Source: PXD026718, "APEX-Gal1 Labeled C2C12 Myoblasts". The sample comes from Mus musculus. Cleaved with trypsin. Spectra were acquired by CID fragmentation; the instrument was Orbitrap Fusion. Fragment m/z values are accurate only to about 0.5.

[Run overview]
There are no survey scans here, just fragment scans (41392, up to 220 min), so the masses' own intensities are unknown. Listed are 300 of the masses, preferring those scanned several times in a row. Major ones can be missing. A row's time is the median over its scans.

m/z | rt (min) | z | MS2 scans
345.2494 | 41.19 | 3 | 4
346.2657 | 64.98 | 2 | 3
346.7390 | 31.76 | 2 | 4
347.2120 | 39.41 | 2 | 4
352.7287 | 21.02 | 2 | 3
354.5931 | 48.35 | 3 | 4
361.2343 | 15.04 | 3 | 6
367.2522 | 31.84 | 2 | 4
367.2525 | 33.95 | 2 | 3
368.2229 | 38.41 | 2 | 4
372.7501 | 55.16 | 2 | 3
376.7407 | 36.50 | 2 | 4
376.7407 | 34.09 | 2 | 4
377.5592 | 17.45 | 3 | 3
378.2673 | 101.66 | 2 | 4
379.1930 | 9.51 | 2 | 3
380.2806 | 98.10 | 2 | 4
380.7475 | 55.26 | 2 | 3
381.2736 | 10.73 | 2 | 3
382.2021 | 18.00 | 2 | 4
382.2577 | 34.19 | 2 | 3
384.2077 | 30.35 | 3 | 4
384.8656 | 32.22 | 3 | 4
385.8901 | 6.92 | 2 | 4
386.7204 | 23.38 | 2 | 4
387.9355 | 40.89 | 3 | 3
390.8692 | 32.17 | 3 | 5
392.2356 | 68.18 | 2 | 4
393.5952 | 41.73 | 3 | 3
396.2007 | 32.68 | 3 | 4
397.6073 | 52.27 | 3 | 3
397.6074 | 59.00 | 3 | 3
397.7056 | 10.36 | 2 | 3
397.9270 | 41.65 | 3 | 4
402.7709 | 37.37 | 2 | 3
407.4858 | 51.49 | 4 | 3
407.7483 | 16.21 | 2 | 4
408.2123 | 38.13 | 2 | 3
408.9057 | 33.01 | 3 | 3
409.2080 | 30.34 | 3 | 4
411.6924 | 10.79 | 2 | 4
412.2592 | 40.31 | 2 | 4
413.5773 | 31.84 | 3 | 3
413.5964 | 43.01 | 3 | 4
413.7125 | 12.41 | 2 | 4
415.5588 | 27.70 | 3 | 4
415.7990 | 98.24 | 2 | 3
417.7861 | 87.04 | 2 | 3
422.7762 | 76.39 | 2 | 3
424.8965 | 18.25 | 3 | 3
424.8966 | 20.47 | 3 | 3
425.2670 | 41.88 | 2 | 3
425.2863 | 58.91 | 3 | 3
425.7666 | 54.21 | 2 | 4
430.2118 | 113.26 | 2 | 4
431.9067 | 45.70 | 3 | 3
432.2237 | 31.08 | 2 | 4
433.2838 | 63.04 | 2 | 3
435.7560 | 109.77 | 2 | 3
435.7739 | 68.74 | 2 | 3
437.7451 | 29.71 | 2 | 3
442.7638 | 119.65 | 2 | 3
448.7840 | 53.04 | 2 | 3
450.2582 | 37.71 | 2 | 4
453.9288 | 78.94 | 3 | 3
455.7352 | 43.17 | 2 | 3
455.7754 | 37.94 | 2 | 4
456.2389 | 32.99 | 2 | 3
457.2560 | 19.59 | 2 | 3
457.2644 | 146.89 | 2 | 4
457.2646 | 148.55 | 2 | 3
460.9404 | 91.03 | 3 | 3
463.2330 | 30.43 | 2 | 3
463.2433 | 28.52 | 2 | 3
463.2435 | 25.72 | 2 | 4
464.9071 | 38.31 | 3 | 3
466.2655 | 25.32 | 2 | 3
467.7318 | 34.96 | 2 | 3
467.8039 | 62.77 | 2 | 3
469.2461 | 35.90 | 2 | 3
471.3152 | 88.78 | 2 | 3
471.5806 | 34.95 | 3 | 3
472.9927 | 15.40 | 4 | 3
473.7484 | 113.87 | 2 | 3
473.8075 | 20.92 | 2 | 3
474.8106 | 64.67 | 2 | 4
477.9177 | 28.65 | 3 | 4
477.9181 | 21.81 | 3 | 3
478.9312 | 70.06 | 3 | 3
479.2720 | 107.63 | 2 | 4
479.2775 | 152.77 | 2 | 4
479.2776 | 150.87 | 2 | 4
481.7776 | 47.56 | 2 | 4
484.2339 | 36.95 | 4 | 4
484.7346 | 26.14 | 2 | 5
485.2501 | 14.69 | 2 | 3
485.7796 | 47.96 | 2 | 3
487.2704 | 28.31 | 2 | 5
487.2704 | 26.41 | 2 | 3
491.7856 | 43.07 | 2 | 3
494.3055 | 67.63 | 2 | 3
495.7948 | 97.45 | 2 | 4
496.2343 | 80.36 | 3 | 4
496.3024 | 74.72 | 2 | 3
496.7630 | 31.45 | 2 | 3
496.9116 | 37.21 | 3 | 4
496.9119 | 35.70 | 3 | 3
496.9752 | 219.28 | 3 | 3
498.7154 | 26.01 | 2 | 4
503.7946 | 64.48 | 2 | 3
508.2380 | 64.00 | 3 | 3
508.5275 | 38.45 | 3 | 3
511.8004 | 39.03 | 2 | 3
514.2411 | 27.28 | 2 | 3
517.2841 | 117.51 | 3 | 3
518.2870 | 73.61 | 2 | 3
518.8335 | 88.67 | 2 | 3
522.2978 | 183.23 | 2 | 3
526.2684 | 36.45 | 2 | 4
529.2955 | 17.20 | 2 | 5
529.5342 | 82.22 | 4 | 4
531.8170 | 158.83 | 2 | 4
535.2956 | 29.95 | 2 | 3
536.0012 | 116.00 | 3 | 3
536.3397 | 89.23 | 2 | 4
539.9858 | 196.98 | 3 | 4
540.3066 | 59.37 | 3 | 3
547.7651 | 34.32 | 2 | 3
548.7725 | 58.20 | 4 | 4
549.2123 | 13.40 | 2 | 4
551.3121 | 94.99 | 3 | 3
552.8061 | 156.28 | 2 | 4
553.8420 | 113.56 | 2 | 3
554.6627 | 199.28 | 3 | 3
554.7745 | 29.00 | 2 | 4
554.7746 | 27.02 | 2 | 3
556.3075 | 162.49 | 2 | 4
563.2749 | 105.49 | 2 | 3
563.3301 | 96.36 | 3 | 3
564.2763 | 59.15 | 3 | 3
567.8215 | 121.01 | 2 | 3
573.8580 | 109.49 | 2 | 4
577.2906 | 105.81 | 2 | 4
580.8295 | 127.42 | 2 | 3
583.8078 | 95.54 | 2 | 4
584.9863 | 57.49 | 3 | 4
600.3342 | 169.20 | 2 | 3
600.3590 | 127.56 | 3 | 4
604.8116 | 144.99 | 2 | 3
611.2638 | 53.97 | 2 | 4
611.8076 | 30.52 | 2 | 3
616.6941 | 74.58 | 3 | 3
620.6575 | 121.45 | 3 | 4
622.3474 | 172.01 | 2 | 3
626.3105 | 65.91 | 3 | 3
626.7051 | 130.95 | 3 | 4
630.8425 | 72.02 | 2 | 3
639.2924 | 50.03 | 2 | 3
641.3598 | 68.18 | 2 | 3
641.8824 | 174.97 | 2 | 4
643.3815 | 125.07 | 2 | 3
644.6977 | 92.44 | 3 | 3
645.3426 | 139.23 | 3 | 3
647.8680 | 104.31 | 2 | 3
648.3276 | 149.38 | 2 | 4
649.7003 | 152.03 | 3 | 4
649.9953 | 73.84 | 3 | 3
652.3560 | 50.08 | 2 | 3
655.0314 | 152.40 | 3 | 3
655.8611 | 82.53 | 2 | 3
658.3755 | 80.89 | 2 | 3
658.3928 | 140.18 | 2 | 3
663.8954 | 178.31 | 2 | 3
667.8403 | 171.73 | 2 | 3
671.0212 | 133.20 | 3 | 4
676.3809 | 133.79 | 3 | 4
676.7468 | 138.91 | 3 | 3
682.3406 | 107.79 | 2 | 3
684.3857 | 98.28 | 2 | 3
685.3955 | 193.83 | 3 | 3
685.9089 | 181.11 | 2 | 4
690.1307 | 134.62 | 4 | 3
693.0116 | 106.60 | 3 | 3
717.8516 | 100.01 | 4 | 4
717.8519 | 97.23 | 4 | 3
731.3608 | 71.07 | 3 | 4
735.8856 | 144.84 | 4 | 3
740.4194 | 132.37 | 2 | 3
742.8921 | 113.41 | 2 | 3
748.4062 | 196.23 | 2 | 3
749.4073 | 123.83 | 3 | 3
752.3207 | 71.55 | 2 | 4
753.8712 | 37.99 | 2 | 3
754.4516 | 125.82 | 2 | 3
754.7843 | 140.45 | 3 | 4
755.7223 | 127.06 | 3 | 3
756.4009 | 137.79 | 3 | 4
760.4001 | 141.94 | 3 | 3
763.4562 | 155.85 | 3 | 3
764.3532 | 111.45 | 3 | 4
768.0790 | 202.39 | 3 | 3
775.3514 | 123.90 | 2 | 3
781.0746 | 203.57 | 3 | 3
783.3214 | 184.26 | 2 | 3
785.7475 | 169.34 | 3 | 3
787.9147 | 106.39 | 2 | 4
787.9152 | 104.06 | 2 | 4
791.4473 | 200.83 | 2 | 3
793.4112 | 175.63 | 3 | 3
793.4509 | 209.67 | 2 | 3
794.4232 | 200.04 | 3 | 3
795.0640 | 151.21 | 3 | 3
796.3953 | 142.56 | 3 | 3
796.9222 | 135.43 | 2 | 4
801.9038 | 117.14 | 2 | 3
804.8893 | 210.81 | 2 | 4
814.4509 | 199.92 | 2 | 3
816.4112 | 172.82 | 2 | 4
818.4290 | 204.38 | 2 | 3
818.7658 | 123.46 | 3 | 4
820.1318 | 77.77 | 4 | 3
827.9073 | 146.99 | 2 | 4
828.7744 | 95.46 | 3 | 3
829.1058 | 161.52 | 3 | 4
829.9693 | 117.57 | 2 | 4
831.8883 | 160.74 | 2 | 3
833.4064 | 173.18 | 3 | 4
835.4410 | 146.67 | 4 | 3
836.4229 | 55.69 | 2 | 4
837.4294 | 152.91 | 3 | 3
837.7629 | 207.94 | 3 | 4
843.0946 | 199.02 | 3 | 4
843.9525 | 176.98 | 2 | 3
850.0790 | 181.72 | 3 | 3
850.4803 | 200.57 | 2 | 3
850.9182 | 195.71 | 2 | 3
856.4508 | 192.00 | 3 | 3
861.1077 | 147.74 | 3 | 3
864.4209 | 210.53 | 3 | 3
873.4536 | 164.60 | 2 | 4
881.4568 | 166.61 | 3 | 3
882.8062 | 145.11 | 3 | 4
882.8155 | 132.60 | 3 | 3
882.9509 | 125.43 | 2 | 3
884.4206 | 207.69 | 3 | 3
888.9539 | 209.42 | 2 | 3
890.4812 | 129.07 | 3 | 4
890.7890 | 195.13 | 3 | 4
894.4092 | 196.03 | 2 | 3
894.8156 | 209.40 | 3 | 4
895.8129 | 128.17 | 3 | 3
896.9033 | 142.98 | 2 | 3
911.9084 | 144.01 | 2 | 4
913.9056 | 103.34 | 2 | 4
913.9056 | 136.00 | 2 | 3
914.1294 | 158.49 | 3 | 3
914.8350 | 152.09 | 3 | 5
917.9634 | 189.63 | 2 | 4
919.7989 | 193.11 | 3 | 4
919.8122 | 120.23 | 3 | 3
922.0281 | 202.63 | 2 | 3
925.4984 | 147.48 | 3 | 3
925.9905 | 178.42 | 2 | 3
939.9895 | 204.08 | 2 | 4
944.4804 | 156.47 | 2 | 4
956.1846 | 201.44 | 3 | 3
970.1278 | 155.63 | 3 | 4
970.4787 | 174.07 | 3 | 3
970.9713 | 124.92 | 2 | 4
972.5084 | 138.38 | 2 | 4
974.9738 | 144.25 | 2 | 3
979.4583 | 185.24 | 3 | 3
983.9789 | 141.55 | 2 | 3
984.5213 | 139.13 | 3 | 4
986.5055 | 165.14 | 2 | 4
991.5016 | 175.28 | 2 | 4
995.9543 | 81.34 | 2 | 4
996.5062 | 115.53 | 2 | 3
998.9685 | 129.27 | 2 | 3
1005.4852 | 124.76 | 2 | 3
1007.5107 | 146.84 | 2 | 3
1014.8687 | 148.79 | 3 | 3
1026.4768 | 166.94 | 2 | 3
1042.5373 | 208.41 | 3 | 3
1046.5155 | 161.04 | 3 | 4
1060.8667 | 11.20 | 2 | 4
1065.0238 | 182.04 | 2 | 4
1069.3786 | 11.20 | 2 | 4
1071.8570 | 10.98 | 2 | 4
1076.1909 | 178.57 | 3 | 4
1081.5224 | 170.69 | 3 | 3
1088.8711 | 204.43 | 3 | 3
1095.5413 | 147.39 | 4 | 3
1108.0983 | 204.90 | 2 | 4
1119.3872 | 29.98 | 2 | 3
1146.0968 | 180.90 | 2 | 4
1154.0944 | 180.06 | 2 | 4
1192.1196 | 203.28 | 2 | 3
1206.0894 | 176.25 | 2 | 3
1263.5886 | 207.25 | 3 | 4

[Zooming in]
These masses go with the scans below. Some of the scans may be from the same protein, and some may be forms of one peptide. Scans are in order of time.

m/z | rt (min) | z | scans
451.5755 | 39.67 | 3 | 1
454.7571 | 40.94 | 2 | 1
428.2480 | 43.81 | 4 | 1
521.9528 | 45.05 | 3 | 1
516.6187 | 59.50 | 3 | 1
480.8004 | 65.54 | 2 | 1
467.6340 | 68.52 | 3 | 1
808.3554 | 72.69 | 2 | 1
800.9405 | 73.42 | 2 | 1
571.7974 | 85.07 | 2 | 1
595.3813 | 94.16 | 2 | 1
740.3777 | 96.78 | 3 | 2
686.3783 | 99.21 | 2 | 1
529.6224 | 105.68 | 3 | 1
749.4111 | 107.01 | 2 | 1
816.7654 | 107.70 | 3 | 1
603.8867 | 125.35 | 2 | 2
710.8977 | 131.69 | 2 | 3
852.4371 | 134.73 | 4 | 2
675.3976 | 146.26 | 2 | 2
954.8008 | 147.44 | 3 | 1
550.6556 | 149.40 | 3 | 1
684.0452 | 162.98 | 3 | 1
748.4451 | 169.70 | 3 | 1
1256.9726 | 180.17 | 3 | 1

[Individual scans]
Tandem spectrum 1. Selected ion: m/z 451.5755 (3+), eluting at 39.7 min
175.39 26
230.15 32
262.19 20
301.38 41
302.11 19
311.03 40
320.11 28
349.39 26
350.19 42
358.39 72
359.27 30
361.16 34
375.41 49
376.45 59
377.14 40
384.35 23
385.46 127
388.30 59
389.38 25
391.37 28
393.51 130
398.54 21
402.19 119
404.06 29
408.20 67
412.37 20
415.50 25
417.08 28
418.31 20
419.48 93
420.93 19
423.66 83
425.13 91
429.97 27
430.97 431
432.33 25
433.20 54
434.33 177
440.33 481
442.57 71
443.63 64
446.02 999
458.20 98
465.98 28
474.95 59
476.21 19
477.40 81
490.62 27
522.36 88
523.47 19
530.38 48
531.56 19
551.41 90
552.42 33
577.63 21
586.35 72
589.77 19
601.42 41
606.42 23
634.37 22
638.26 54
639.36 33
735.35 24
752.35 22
Ion assignments:
m/z 388.30: y3
m/z 402.19: b6^2
m/z 446.02: p-H2O^3
m/z 530.38: b3
m/z 531.56: b3+i
m/z 551.41: y4
m/z 552.42: y4+i
m/z 601.42: b4
m/z 638.26: y5
m/z 752.35: y6
Matches:
#1 K(tmt)GDANSYNVR (prob. 70%)

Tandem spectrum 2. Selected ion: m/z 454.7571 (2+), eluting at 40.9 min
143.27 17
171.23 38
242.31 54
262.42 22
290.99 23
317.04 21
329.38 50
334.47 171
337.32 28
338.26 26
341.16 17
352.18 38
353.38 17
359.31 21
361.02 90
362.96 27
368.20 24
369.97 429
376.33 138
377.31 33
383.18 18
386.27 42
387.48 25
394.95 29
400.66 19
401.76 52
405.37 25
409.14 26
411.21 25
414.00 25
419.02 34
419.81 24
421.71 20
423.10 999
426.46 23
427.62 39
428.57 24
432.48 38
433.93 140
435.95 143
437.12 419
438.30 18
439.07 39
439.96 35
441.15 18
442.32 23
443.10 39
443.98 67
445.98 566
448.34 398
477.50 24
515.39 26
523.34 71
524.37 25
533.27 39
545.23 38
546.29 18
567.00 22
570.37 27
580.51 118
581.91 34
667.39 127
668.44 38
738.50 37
Ion assignments:
m/z 171.23: b2
m/z 242.31: b3
m/z 329.38: b4
m/z 334.47: y4^2
m/z 359.31: y1-NH3
m/z 361.02: y5-H2O^2
m/z 368.20: b5-H2O
m/z 369.97: y5^2
m/z 376.33: y1
m/z 377.31: y1+i
m/z 386.27: b5
m/z 445.98: p-H2O^2
m/z 523.34: y2
m/z 524.37: y2+i
m/z 533.27: b6
m/z 580.51: y3
m/z 667.39: y4
m/z 668.44: y4+i
m/z 738.50: y5
Matches:
#1 GIASGM(ox)K(tmt) (prob. 99%)

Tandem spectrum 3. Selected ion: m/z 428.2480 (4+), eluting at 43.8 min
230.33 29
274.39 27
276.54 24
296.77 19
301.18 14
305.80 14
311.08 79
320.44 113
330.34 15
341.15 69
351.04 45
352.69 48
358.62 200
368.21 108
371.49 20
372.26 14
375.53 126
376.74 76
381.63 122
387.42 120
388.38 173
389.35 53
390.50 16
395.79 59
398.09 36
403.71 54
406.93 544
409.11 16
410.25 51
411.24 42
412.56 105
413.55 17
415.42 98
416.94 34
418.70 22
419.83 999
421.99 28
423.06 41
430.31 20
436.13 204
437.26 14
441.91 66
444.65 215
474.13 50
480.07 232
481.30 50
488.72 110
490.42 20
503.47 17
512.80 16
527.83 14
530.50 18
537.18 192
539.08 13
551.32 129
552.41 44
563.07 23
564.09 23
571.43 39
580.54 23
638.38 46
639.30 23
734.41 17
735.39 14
Ion assignments:
m/z 358.62: b2^2 or b6^3
m/z 388.38: y3
m/z 389.35: y3+i
m/z 412.56: y7^2
m/z 444.65: b4^2
m/z 480.07: b5^2
m/z 537.18: b6^2
m/z 551.32: y4
m/z 552.41: y4+i
m/z 580.54: b7^2
m/z 638.38: y5
m/z 639.30: y5+i
Matches:
#1 K(tmt)K(tmt)GDANSYNVR (prob. 45%)
#2 (tmt)-KK(tmt)GDANSYNVR (prob. 40%)
Positional isomers that this scan does not fully resolve.

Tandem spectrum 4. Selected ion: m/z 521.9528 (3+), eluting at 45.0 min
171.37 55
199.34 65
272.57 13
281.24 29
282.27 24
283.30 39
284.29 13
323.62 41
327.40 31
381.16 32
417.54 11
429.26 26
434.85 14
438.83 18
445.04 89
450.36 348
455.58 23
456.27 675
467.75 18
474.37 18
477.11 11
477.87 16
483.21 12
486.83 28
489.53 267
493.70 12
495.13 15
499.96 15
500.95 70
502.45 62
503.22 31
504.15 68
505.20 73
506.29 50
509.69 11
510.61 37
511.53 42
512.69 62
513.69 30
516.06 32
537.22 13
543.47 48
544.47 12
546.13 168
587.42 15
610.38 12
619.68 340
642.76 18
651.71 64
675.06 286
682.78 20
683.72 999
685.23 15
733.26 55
Ion assignments:
m/z 199.34: b2
m/z 281.24: b5^2
m/z 327.40: b3
m/z 445.04: y5^2
m/z 456.27: y9^3 or b4-H2O
m/z 502.45: y6^2
m/z 546.13: y7^2
m/z 619.68: y8^2
m/z 683.72: y9^2
Matches:
#1 VVQM(ox)SNEDIK(tmt)R (prob. 95%)

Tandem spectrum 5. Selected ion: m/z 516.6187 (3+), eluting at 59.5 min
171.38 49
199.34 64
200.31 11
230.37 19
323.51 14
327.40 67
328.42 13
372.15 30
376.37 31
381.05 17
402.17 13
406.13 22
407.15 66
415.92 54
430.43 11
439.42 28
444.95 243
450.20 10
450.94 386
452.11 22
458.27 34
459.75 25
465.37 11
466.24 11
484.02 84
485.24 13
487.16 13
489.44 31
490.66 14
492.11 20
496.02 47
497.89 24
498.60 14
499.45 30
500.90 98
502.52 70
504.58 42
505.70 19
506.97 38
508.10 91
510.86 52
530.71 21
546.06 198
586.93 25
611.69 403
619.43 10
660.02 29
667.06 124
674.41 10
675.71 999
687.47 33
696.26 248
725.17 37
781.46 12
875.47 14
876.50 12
Against scan 4, this peptide measures about 16.00 Da lighter. The peaks in common include scan 4's b2, b3, y6^2 and y7^2. Shifted by that mass, divided by the ion's charge: scan 4's y8^2 to 611.69, y9^2 to 675.71.
Ion assignments:
m/z 171.38: a2
m/z 199.34: b2
m/z 327.40: b3
m/z 444.95: y9-H2O^3 or y5^2
m/z 450.94: y9^3
m/z 458.27: b4
m/z 484.02: y10^3
m/z 502.52: y6^2
m/z 510.86: p-H2O^3
m/z 546.06: y7^2
m/z 611.69: y8^2
m/z 675.71: y9^2
m/z 687.47: b10^2
m/z 725.17: y10^2
Matches:
#1 VVQMSNEDIK(tmt)R (prob. 99%)

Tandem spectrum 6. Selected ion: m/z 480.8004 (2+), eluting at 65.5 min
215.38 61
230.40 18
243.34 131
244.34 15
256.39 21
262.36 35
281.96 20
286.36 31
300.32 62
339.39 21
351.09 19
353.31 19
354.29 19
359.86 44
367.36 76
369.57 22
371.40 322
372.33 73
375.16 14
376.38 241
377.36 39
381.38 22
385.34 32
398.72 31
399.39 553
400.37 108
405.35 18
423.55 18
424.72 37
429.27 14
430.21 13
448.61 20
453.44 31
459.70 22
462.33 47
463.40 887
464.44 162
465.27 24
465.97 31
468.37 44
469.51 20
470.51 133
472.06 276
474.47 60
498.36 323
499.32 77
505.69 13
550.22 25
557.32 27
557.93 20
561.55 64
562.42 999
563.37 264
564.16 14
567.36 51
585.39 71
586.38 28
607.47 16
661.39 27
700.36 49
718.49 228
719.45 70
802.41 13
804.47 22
Ion assignments:
m/z 243.34: b2
m/z 300.32: b3
m/z 359.86: y5^2
m/z 376.38: y1
m/z 377.36: y1+i
m/z 381.38: b4-H2O
m/z 399.39: b4
m/z 400.37: b4+i
m/z 463.40: y2
m/z 464.44: y2+i
m/z 472.06: p-H2O^2
m/z 498.36: b5
m/z 499.32: b5+i
m/z 562.42: y3
m/z 563.37: y3+i
m/z 567.36: b6-H2O
m/z 585.39: b6
m/z 586.38: b6+i
m/z 718.49: y5
m/z 719.45: y5+i
Matches:
#1 LEGVVSK(tmt) (prob. 99%)

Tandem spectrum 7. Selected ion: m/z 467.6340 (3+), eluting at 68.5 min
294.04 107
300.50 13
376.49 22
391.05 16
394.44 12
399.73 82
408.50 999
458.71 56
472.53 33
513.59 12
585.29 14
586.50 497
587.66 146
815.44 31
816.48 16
Ion assignments:
m/z 294.04: y3^2
m/z 376.49: y1
m/z 399.73: b5-H2O^2 or b5-NH3^2
m/z 408.50: b5^2
m/z 586.50: y3
m/z 587.66: y3+i
m/z 815.44: b5
m/z 816.48: b5+i
Matches:
#1 SEQLK(tmt)PLK(tmt) (prob. 70%)

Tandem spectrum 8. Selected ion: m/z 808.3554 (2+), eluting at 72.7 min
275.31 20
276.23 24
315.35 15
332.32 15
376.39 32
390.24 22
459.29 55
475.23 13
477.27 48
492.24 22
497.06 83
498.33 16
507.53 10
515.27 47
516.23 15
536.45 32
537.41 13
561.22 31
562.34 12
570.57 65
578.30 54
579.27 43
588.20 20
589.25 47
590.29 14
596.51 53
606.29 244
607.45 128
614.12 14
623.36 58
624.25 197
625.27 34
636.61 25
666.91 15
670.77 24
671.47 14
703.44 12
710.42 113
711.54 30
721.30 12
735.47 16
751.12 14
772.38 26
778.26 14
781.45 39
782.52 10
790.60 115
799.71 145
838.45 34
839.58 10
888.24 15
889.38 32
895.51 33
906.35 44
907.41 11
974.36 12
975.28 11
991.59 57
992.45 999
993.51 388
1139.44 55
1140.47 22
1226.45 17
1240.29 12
Ion assignments:
m/z 276.23: b2
m/z 376.39: y1
m/z 390.24: b3
m/z 459.29: b4-H2O
m/z 477.27: b4
m/z 497.06: y8^2
m/z 536.45: y2
m/z 537.41: y2+i
m/z 606.29: b5-H2O or y3-NH3
m/z 623.36: y3
m/z 624.25: b5
m/z 625.27: b5+i
m/z 670.77: y11^2
m/z 710.42: y4
m/z 711.54: y4+i
m/z 721.30: b6
m/z 781.45: y5
m/z 782.52: y5+i
m/z 799.71: p-H2O^2
m/z 838.45: y6
m/z 839.58: y6+i
m/z 889.38: b9-NH3
m/z 895.51: y7
m/z 906.35: b9
m/z 907.41: b9+i
m/z 992.45: y8
m/z 993.51: y8+i
Matches:
#1 DC(cam)NSFPGGASSC(cam)K(tmt) (prob. 99%)

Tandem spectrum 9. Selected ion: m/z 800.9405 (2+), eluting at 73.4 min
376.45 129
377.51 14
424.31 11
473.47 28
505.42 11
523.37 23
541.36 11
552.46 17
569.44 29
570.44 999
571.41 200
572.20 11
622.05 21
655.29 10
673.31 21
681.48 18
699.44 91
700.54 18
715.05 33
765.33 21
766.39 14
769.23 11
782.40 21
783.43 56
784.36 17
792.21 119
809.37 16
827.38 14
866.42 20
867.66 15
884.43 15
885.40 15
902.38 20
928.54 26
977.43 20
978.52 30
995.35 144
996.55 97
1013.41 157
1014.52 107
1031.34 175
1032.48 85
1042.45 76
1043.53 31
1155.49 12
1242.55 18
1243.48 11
Ion assignments:
m/z 376.45: y1
m/z 377.51: y1+i
m/z 473.47: y2
m/z 569.44: y8-H2O^2
m/z 570.44: y3
m/z 571.41: y3+i
m/z 622.05: y9^2
m/z 673.31: b7
m/z 699.44: y4
m/z 700.54: y4+i
m/z 715.05: y11^2
m/z 782.40: y5-H2O
m/z 792.21: p-H2O^2
m/z 902.38: b9
m/z 928.54: y6
m/z 1013.41: b10-H2O
m/z 1031.34: b10
m/z 1032.48: b10+i
m/z 1042.45: y7
m/z 1043.53: y7+i
Matches:
#1 TASVSINQTEPPK(tmt) (prob. 99%)

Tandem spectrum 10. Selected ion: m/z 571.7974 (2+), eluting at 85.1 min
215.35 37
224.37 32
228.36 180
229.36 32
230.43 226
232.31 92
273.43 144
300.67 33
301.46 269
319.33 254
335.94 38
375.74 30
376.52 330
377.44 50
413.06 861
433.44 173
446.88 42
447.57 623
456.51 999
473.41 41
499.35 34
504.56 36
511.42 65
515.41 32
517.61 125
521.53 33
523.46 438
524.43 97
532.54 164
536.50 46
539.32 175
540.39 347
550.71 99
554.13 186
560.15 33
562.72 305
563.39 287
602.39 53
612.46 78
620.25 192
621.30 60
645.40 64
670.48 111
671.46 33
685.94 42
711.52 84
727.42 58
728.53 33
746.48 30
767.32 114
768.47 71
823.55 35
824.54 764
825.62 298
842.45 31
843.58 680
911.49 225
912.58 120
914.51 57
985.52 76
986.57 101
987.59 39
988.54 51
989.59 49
Ion assignments:
m/z 232.31: b2
m/z 319.33: b3
m/z 376.52: y1
m/z 377.44: y1+i
m/z 413.06: y5^2
m/z 456.51: y6^2
m/z 473.41: b5
m/z 523.46: y2
m/z 524.43: y2+i
m/z 536.50: y7^2
m/z 562.72: p-H2O^2
m/z 602.39: b6-H2O
m/z 620.25: b6
m/z 621.30: b6+i
m/z 670.48: y3
m/z 671.46: y3+i
m/z 727.42: y4
m/z 728.53: y4+i
m/z 767.32: b7
m/z 768.47: b7+i
m/z 824.54: y5
m/z 825.62: y5+i
m/z 911.49: y6
m/z 912.58: y6+i
Matches:
#1 AC(cam)SPGFFK(tmt) (prob. 99%)

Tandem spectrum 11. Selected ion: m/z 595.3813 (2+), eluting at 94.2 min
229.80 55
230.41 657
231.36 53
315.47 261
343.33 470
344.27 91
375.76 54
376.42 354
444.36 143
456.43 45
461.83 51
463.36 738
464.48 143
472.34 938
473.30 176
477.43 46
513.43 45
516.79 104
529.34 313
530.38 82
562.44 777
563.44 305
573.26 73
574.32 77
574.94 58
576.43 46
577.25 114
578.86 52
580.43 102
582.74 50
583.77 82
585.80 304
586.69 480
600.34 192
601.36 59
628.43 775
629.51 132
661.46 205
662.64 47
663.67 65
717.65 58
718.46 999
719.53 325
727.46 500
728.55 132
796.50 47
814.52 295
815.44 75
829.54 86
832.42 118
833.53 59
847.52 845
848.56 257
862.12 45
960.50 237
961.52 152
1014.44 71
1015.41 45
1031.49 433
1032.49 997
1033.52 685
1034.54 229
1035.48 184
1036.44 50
Against scan 6, the neutral mass is about 229.16 Da heavier. Recurring here: scan 6's y1, y2, y3 and y5. Moved by the same mass: scan 6's b2 to 472.34, b3 to 529.34, b4 to 628.43, b5 to 727.46, b6 to 814.52.
Ion assignments:
m/z 343.33: b1
m/z 376.42: y1
m/z 444.36: a2
m/z 463.36: y2
m/z 464.48: y2+i
m/z 472.34: b2
m/z 473.30: b2+i
m/z 529.34: b3
m/z 530.38: b3+i
m/z 562.44: y3
m/z 563.44: y3+i
m/z 586.69: p-H2O^2
m/z 628.43: b4
m/z 629.51: b4+i
m/z 661.46: y4
m/z 662.64: y4+i
m/z 718.46: y5
m/z 719.53: y5+i
m/z 727.46: b5
m/z 728.55: b5+i
m/z 796.50: b6-H2O
m/z 814.52: b6
m/z 815.44: b6+i
m/z 829.54: y6-H2O
m/z 847.52: y6
m/z 848.56: y6+i
Matches:
#1 (tmt)-LEGVVSK(tmt) (prob. 99%)

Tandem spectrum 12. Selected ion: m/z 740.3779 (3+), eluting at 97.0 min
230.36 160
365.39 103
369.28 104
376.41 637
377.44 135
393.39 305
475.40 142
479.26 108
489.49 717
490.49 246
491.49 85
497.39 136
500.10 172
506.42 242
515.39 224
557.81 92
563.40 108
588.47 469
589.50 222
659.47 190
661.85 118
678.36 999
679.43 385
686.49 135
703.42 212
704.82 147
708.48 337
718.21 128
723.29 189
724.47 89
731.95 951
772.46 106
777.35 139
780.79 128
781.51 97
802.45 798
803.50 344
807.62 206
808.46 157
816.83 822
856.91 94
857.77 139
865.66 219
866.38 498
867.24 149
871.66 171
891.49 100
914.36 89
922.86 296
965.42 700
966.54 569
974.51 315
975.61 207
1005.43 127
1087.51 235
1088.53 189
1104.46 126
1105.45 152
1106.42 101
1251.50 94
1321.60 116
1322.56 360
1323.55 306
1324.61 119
Ion assignments:
m/z 376.41: y1
m/z 377.44: y1+i
m/z 479.26: b4
m/z 489.49: y2
m/z 490.49: y2+i
m/z 500.10: y7^2
m/z 557.81: y8^2
m/z 588.47: y3
m/z 589.50: y3+i
m/z 659.47: y4
m/z 703.42: y10^2
m/z 780.79: b13^2
m/z 807.62: b14-H2O^2
m/z 816.83: b14^2
m/z 866.38: b15^2
m/z 922.86: b16^2
Matches:
#1 TYVDPHTYEDPNQAVLK(tmt) (prob. 98%)

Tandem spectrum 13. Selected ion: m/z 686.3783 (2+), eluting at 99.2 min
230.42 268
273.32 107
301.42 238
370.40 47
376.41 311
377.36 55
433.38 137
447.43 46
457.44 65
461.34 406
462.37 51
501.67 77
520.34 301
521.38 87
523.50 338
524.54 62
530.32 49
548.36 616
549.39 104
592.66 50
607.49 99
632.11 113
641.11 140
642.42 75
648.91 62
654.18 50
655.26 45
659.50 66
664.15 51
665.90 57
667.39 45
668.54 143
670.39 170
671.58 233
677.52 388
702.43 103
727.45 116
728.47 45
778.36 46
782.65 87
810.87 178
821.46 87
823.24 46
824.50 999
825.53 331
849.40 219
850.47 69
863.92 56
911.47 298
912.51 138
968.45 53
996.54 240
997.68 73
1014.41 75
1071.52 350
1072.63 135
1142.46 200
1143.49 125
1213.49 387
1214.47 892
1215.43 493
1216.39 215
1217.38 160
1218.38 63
Relative to scan 10, this peptide measures about 229.16 Da heavier. Shared peaks include scan 10's y1, y2, y3, y4, y5 and y6. Moved by the same mass: scan 10's b2 to 461.34, b3 to 548.36, b5 to 702.43, b6 to 849.40, b7 to 996.54.
Ion assignments:
m/z 273.32: a1
m/z 301.42: b1
m/z 376.41: y1
m/z 377.36: y1+i
m/z 433.38: a2
m/z 461.34: b2
m/z 462.37: b2+i
m/z 520.34: a3
m/z 523.50: y2
m/z 524.54: y2+i
m/z 530.32: b3-H2O
m/z 548.36: b3
m/z 549.39: b3+i
m/z 670.39: y3
m/z 677.52: p-H2O^2
m/z 702.43: b5
m/z 727.45: y4
m/z 728.47: y4+i
m/z 821.46: a6
m/z 824.50: y5
m/z 825.53: y5+i
m/z 849.40: b6
m/z 850.47: b6+i
m/z 911.47: y6
m/z 912.51: y6+i
m/z 968.45: a7
m/z 996.54: b7
m/z 997.68: b7+i
m/z 1071.52: y7
m/z 1072.63: y7+i
Matches:
#1 (tmt)-AC(cam)SPGFFK(tmt) (prob. 99%)

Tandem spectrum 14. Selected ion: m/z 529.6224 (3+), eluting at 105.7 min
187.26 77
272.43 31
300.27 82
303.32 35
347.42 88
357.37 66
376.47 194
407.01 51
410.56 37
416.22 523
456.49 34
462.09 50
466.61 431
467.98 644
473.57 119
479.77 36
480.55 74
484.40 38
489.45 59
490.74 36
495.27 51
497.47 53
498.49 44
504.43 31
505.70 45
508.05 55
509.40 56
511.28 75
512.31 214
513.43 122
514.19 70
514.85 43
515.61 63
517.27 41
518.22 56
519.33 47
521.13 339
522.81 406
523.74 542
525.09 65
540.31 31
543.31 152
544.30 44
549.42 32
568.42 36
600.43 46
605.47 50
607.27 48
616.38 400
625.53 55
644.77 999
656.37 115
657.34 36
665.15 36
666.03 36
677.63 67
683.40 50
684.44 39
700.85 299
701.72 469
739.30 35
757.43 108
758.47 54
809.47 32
Ion assignments:
m/z 187.26: b2
m/z 300.27: b3
m/z 347.42: y4^2
m/z 357.37: b4
m/z 376.47: y1
m/z 466.61: y6^2
m/z 467.98: y10^3
m/z 522.81: y7^2
m/z 523.74: p-H2O^3
m/z 543.31: b5
m/z 544.30: b5+i
m/z 644.77: y9^2
m/z 656.37: b6
m/z 657.34: b6+i
m/z 700.85: y10^2
m/z 757.43: b7
m/z 758.47: b7+i
Matches:
#1 GELGWLTHPYGK(tmt) (prob. 99%)

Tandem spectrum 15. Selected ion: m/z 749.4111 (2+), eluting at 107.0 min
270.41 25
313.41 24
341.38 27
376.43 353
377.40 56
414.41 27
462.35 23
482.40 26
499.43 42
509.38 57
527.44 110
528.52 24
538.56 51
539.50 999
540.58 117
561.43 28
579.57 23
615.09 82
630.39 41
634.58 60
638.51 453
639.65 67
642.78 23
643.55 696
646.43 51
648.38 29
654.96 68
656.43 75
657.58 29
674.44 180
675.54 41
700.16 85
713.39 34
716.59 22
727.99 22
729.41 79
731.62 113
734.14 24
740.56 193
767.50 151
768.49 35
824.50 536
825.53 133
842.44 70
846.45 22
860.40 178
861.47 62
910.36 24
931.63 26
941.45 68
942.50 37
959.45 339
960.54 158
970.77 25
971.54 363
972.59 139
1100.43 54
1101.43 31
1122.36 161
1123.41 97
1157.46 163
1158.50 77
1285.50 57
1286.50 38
Ion assignments:
m/z 270.41: b3
m/z 313.41: a4
m/z 341.38: b4
m/z 376.43: y1
m/z 377.40: y1+i
m/z 499.43: a6
m/z 509.38: b6-H2O
m/z 527.44: b6
m/z 528.52: b6+i
m/z 539.50: y2
m/z 540.58: y2+i
m/z 579.57: y8^2
m/z 615.09: y9^2
m/z 638.51: y3
m/z 639.65: y3+i
m/z 643.55: y10^2
m/z 646.43: a7
m/z 656.43: b7-H2O
m/z 657.58: b7-H2O+i
m/z 674.44: b7
m/z 675.54: b7+i
m/z 700.16: y11^2
m/z 713.39: b8-H2O
m/z 731.62: b8
m/z 740.56: p-H2O^2
m/z 767.50: y4
m/z 768.49: y4+i
m/z 824.50: y5
m/z 825.53: y5+i
m/z 842.44: b9-H2O
m/z 860.40: b9
m/z 861.47: b9+i
m/z 941.45: b10-H2O
m/z 942.50: b10-H2O+i
m/z 959.45: b10
m/z 960.54: b10+i
m/z 971.54: y6
m/z 972.59: y6+i
m/z 1122.36: b11
m/z 1123.41: b11+i
m/z 1157.46: y8
m/z 1158.50: y8+i
Matches:
#1 VIGAGEFGEVYK(tmt) (prob. 99%)

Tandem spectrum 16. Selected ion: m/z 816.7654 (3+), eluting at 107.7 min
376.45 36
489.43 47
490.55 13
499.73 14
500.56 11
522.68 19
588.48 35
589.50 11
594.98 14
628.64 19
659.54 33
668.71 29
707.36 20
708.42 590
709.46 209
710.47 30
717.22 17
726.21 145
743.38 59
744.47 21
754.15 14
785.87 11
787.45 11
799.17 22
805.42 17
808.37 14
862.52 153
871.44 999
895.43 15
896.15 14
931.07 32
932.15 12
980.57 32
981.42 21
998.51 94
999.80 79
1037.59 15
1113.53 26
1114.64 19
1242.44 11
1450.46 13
Relative to scan 12, the neutral mass is about 229.16 Da heavier. The peaks in common include scan 12's y1, y2, y3 and y4. Shifted by that mass, divided by the ion's charge: scan 12's b4 to 708.42, b14^2 to 931.07.
Ion assignments:
m/z 376.45: y1
m/z 489.43: y2
m/z 490.55: y2+i
m/z 588.48: y3
m/z 589.50: y3+i
m/z 659.54: y4
m/z 668.71: b9^2
m/z 708.42: b4
m/z 709.46: b4+i
m/z 726.21: b10^2
m/z 805.42: b5
m/z 871.44: y13^2
m/z 931.07: b14^2
m/z 998.51: y7
Matches:
#1 (tmt)-TYVDPHTYEDPNQAVLK(tmt) (prob. 99%)

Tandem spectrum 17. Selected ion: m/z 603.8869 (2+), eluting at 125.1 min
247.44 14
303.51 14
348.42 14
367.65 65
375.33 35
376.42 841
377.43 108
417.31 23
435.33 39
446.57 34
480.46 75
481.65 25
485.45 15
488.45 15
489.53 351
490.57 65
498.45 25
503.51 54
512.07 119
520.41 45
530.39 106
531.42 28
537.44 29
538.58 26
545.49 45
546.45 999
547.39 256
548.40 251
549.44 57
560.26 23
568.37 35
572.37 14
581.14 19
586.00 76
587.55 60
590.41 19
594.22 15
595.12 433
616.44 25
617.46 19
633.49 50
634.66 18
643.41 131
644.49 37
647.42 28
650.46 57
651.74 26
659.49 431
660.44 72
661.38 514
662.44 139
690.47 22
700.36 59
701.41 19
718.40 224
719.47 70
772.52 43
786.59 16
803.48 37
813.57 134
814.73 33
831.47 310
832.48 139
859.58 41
Ion assignments:
m/z 376.42: y1
m/z 377.43: y1+i
m/z 417.31: b4-H2O
m/z 435.33: b4
m/z 489.53: y2
m/z 490.57: y2+i
m/z 512.07: y7^2
m/z 530.39: b5-H2O
m/z 531.42: b5-H2O+i
m/z 546.45: y3
m/z 547.39: y3+i
m/z 595.12: p-H2O^2
m/z 643.41: b6-H2O
m/z 644.49: b6-H2O+i
m/z 659.49: y4
m/z 660.44: y4+i
m/z 661.38: b6
m/z 662.44: b6+i
m/z 700.36: b7-H2O
m/z 701.41: b7-H2O+i
m/z 718.40: b7
m/z 719.47: b7+i
m/z 772.52: y5
m/z 813.57: b8-H2O
m/z 814.73: b8-H2O+i
m/z 831.47: b8
m/z 832.48: b8+i
m/z 859.58: y6
Matches:
#1 IAYSLLGLK(tmt) (prob. 99%)

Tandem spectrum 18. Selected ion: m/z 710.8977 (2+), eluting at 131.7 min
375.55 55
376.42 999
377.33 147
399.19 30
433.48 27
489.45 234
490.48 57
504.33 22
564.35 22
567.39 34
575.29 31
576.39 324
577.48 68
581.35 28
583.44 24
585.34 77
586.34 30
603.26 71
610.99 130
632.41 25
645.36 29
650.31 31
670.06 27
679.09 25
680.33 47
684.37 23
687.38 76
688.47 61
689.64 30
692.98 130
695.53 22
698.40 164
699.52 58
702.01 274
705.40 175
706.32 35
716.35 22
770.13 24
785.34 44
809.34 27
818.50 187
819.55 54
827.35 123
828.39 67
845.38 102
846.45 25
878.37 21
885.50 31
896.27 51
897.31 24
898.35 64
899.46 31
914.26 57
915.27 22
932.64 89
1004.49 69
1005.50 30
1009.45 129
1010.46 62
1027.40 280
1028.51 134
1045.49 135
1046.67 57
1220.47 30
Ion assignments:
m/z 376.42: y1
m/z 377.33: y1+i
m/z 399.19: b4-H2O
m/z 489.45: y2
m/z 490.48: y2+i
m/z 575.29: a5
m/z 576.39: y3
m/z 577.48: y3+i
m/z 585.34: b5-H2O
m/z 586.34: b5-H2O+i
m/z 603.26: b5
m/z 610.99: y8^2
m/z 687.38: y4-H2O
m/z 698.40: b6-H2O
m/z 699.52: b6-H2O+i
m/z 702.01: p-H2O^2
m/z 705.40: y4
m/z 706.32: y4+i
m/z 716.35: b6
m/z 818.50: y5
m/z 819.55: y5+i
m/z 827.35: b7-H2O
m/z 828.39: b7-H2O+i
m/z 845.38: b7
m/z 846.45: b7+i
m/z 1004.49: y6
m/z 1005.50: y6+i
m/z 1027.40: b9-H2O
m/z 1028.51: b9-H2O+i
m/z 1045.49: b9
m/z 1046.67: b9+i
Matches:
#1 TVSEWLESIK(tmt) (prob. 99%)

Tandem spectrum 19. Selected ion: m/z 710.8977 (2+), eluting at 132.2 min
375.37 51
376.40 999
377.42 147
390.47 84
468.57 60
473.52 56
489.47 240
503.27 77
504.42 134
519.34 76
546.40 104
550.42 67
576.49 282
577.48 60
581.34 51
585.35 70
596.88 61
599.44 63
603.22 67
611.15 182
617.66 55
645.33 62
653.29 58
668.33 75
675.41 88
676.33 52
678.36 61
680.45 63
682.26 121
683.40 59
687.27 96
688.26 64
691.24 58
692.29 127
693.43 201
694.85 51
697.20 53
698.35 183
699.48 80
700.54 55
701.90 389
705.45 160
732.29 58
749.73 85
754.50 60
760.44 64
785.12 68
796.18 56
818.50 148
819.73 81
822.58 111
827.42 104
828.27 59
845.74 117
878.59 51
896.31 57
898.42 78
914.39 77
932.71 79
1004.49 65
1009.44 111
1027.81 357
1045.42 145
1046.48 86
The same precursor as scan 18 and at about the same time. Shared peaks include that scan's b7, b9, y1, y2, y3, y4, y5 and y8^2.
Ion assignments:
m/z 376.40: y1
m/z 377.42: y1+i
m/z 489.47: y2
m/z 576.49: y3
m/z 577.48: y3+i
m/z 585.35: b5-H2O
m/z 603.22: b5
m/z 611.15: y8^2
m/z 698.35: b6-H2O
m/z 699.48: b6-H2O+i
m/z 701.90: p-H2O^2
m/z 705.45: y4
m/z 818.50: y5
m/z 827.42: b7-H2O
m/z 828.27: b7-H2O+i
m/z 845.74: b7
m/z 932.71: b8
m/z 1045.42: b9
m/z 1046.48: b9+i
Matches:
#1 TVSEWLESIK(tmt) (prob. 99%)

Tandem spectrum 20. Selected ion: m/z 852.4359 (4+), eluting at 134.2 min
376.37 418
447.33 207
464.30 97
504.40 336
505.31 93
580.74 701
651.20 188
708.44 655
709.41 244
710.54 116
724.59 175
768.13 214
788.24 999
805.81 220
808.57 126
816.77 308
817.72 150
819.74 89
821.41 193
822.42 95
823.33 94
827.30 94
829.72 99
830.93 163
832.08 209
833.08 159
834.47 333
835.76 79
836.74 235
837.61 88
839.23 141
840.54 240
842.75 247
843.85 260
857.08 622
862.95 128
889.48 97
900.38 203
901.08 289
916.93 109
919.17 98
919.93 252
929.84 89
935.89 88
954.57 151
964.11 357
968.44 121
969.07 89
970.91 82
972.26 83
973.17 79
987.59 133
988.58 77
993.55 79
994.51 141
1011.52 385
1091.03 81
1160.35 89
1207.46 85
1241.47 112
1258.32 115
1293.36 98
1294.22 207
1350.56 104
Ion assignments:
m/z 376.37: y1
m/z 447.33: y2
m/z 504.40: y3
m/z 505.31: y3+i
m/z 708.44: y5
m/z 709.41: y5+i
m/z 788.24: b12^2
m/z 821.41: y6
m/z 822.42: y6+i
m/z 834.47: b6-H2O
m/z 836.74: b13^2
m/z 964.11: b16^2
m/z 993.55: y8
m/z 1258.32: b21^2
m/z 1350.56: b23^2
Matches:
#1 (tmt)-APEDPLSMSC(cam)TRPPSAPNYLTAIGM(ox)GAK(tmt) (prob. 90%)

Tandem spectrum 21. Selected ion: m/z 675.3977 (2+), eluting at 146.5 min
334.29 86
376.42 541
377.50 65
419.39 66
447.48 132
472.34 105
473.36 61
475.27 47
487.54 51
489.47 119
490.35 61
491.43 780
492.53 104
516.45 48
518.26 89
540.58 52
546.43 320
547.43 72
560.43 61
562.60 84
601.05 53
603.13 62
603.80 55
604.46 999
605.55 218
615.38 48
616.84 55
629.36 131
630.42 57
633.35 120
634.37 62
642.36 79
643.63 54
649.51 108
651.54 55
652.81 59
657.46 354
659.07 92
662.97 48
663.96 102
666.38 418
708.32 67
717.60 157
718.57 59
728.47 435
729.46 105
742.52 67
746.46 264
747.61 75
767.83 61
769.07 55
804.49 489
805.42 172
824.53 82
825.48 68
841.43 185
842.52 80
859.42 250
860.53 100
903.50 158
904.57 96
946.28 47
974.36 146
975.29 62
Ion assignments:
m/z 334.29: b3
m/z 376.42: y1
m/z 377.50: y1+i
m/z 419.39: a4
m/z 447.48: b4
m/z 491.43: y2
m/z 492.53: y2+i
m/z 546.43: b5
m/z 547.43: b5+i
m/z 604.46: y3
m/z 605.55: y3+i
m/z 615.38: b6-H2O
m/z 633.35: b6
m/z 634.37: b6+i
m/z 666.38: p-H2O^2
m/z 717.60: y4
m/z 718.57: y4+i
m/z 728.47: b7-H2O
m/z 729.46: b7-H2O+i
m/z 746.46: b7
m/z 747.61: b7+i
m/z 804.49: y5
m/z 805.42: y5+i
m/z 841.43: b8-H2O
m/z 842.52: b8-H2O+i
m/z 859.42: b8
m/z 860.53: b8+i
m/z 903.50: y6
m/z 904.57: y6+i
Matches:
#1 FADIVSILDK(tmt) (prob. 99%)

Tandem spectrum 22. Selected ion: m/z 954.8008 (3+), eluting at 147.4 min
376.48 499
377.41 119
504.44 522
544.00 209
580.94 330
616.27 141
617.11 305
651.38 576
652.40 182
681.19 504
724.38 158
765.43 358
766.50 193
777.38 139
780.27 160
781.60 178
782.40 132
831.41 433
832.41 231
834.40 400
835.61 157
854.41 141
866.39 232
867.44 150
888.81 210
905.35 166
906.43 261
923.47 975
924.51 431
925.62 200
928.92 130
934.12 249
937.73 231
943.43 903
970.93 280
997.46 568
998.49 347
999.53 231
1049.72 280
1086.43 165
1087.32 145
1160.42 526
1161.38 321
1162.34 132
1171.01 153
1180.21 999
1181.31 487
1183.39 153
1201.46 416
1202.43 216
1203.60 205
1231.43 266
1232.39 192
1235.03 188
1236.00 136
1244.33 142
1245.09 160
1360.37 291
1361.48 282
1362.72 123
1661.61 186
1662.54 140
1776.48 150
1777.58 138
Ion assignments:
m/z 376.48: y1
m/z 377.41: y1+i
m/z 504.44: y2
m/z 544.00: y7^2
m/z 580.94: b7^2
m/z 651.38: y3
m/z 652.40: y3+i
m/z 724.38: b10^2
m/z 765.43: y4
m/z 766.50: y4+i
m/z 831.41: b12^2
m/z 834.40: b5
m/z 866.39: y5
m/z 867.44: y5+i
m/z 888.81: b13^2
m/z 905.35: y6-H2O
m/z 906.43: y6-NH3
m/z 923.47: y6
m/z 924.51: y6+i
m/z 970.93: b14^2
m/z 997.46: b6
m/z 998.49: b6+i
m/z 1049.72: b16^2
m/z 1086.43: y7
m/z 1160.42: b7
m/z 1161.38: b7+i
m/z 1171.01: b18-H2O^2
m/z 1180.21: b18^2
m/z 1201.46: y8
m/z 1202.43: y8+i
m/z 1231.43: b8
m/z 1232.39: b8+i
m/z 1235.03: b19-H2O^2
m/z 1661.61: b12
m/z 1662.54: b12+i
Matches:
#1 (tmt)-ETFNLYYAESDVDYGTNFQK(tmt) (prob. 99%)

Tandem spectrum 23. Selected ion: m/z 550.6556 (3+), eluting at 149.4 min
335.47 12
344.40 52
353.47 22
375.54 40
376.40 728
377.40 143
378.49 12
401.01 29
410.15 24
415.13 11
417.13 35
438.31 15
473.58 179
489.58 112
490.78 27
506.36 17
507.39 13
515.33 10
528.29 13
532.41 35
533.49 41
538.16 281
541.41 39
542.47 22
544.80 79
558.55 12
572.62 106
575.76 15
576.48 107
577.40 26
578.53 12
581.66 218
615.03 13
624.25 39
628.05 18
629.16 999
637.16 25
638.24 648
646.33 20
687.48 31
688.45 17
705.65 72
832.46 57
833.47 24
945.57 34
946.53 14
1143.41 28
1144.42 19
Relative to scan 18, the neutral mass is about 229.16 Da heavier. The peaks in common include that scan's y1, y2, y3 and y4. Shifted by that mass: that scan's b5 to 832.46, b6 to 945.57.
Ion assignments:
m/z 353.47: y4^2
m/z 376.40: y1
m/z 377.40: y1+i
m/z 401.01: y5-H2O^2
m/z 410.15: y5^2
m/z 417.13: b5^2
m/z 473.58: b6^2
m/z 489.58: y2
m/z 490.78: y2+i
m/z 538.16: b7^2
m/z 544.80: p-H2O^3
m/z 572.62: b8-H2O^2
m/z 576.48: y3
m/z 577.40: y3+i
m/z 581.66: b8^2
m/z 629.16: b9-H2O^2
m/z 638.24: b9^2
m/z 646.33: b4
m/z 687.48: y4-H2O
m/z 688.45: y4-H2O+i
m/z 705.65: y4
m/z 832.46: b5
m/z 833.47: b5+i
m/z 945.57: b6
m/z 946.53: b6+i
Matches:
#1 (tmt)-TVSEWLESIK(tmt) (prob. 99%)

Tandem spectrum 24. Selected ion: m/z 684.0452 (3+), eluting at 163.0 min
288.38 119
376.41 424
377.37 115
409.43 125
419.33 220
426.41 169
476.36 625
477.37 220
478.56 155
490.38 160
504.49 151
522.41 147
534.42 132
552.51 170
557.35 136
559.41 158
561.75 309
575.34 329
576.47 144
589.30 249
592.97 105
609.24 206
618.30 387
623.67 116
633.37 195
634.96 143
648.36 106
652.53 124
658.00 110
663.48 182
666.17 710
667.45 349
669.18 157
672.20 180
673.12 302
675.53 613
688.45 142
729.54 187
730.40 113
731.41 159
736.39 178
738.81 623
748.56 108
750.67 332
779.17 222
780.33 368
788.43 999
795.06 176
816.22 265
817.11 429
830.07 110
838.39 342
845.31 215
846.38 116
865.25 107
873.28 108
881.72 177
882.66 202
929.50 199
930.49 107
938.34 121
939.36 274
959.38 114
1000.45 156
Ion assignments:
m/z 288.38: y2 or y5^2
m/z 419.33: y3
m/z 476.36: y4
m/z 477.37: y4+i
m/z 557.35: y5-H2O
m/z 561.75: b8^2
m/z 575.34: y5
m/z 576.47: y5+i
m/z 618.30: b9^2
m/z 688.45: y6
m/z 738.81: b11^2
m/z 788.43: b5
m/z 929.50: y8
m/z 930.49: y8+i
Matches:
#1 EK(tmt)DGEFSVLQLVGMLR (prob. 99%)

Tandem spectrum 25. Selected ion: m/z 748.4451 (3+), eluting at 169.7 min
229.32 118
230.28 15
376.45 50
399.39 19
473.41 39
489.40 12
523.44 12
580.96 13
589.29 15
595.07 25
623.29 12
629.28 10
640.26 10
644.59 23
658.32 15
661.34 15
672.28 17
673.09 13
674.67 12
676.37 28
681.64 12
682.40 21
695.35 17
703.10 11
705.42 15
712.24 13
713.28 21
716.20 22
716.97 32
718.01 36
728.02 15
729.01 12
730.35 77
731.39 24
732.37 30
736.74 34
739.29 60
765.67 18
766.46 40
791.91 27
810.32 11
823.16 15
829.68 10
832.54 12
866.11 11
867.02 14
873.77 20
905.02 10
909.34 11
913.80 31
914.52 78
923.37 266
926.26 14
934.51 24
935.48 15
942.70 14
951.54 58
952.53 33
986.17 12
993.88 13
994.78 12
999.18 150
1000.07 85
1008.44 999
Ion assignments:
m/z 229.32: y2
m/z 595.07: b9^2
m/z 713.28: y7
m/z 791.91: y13^2
m/z 873.77: b14^2
m/z 923.37: b15^2
m/z 951.54: b16^2
m/z 999.18: b17-H2O^2
m/z 1008.44: b17^2
Matches:
#1 IAYSLLGLK(tmt)DQVNTVGIPI (prob. 99%)

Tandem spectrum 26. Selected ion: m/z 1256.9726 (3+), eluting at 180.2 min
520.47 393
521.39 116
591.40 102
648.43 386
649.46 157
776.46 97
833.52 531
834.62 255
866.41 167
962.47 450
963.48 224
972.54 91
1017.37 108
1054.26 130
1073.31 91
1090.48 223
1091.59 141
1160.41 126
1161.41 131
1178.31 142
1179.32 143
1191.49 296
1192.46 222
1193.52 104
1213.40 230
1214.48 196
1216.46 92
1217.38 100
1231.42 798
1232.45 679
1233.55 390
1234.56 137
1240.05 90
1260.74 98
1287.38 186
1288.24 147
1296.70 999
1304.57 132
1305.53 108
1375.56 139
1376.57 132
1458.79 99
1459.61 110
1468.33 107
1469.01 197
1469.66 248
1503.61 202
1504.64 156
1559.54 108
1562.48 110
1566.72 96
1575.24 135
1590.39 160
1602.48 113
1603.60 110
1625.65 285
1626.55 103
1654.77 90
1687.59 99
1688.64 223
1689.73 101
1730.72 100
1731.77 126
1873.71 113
Ion assignments:
m/z 520.47: y3
m/z 521.39: y3+i
m/z 591.40: y4
m/z 648.43: y5
m/z 649.46: y5+i
m/z 776.46: y6
m/z 833.52: y7
m/z 834.62: y7+i
m/z 962.47: y8
m/z 963.48: y8+i
m/z 972.54: y17^2
m/z 1090.48: y9
m/z 1091.59: y9+i
m/z 1191.49: y10
m/z 1192.46: y10+i
m/z 1231.42: b12-H2O
m/z 1232.45: b12-H2O+i
m/z 1260.74: y22^2
m/z 1304.57: y11
m/z 1305.53: y11+i
m/z 1375.56: y12
m/z 1376.57: y12+i
m/z 1469.01: b27^2
m/z 1503.61: y13
m/z 1504.64: y13+i
m/z 1575.24: y28^2
m/z 1625.65: b31^2
m/z 1730.72: y15
m/z 1731.77: y15+i
Matches:
#1 TEGFSVTLDDLAPDTTYLVQVQALTQEGQGAGSK(tmt) (prob. 99%)

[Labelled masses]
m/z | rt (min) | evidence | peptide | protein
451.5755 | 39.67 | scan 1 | K(tmt)GDANSYNVR (uncertain) | Epha2, if the peptide is right
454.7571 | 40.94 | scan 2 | GIASGM(ox)K(tmt) | Epha2 (or a close relative)
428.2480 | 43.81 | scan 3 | K(tmt)K(tmt)GDANSYNVR (site uncertain) | Epha2
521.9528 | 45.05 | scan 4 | VVQM(ox)SNEDIK(tmt)R | Epha2
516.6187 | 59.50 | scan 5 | VVQMSNEDIK(tmt)R | Epha2
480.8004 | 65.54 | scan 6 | LEGVVSK(tmt) | Epha2
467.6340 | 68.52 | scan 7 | SEQLK(tmt)PLK(tmt) (uncertain) | Epha2, if the peptide is right
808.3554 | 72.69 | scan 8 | DC(cam)NSFPGGASSC(cam)K(tmt) | Epha2
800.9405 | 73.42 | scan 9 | TASVSINQTEPPK(tmt) | Epha2
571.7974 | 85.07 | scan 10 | AC(cam)SPGFFK(tmt) | Epha2
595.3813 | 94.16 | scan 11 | (tmt)-LEGVVSK(tmt) | Epha2
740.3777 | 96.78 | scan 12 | TYVDPHTYEDPNQAVLK(tmt) | Epha2
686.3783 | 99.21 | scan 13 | (tmt)-AC(cam)SPGFFK(tmt) | Epha2
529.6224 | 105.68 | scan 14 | GELGWLTHPYGK(tmt) | Epha2
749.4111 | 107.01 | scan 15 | VIGAGEFGEVYK(tmt) | Epha2 (or a close relative)
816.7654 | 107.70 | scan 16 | (tmt)-TYVDPHTYEDPNQAVLK(tmt) | Epha2
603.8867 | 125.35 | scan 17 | IAYSLLGLK(tmt) | Epha2
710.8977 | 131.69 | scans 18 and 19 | TVSEWLESIK(tmt) | Epha2
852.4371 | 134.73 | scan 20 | (tmt)-APEDPLSMSC(cam)TRPPSAPNYLTAIGM(ox)GAK(tmt) | Epha2
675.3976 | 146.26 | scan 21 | FADIVSILDK(tmt) | Epha2
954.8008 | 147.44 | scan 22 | (tmt)-ETFNLYYAESDVDYGTNFQK(tmt) | Epha2
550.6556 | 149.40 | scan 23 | (tmt)-TVSEWLESIK(tmt) | Epha2
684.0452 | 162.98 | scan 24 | EK(tmt)DGEFSVLQLVGMLR | Epha2
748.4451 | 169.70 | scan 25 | IAYSLLGLK(tmt)DQVNTVGIPI | Epha2
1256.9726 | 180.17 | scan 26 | TEGFSVTLDDLAPDTTYLVQVQALTQEGQGAGSK(tmt) | Epha2

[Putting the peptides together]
- Scans 2, 3, 4, 5, 6, 8, 9, 10, 11, 12, 13, 14, 15, 16, 17, 18, 19, 20, 21, 22, 23, 24, 25 and 26: 18 peptides of Ephrin type-A receptor 2 (Epha2, Q03145). These scans cover residues 38-49, 103-135, 276-283, 317-344, 430-442, 476-486, 488-521, 588-604, 619-630, 679-685, 707-729, 865-874, 909-918, 937-947 and 959-977 of its 977 residues. 2 of the peptides could also come from a close relative. Scans 1 and 7 may belong here too.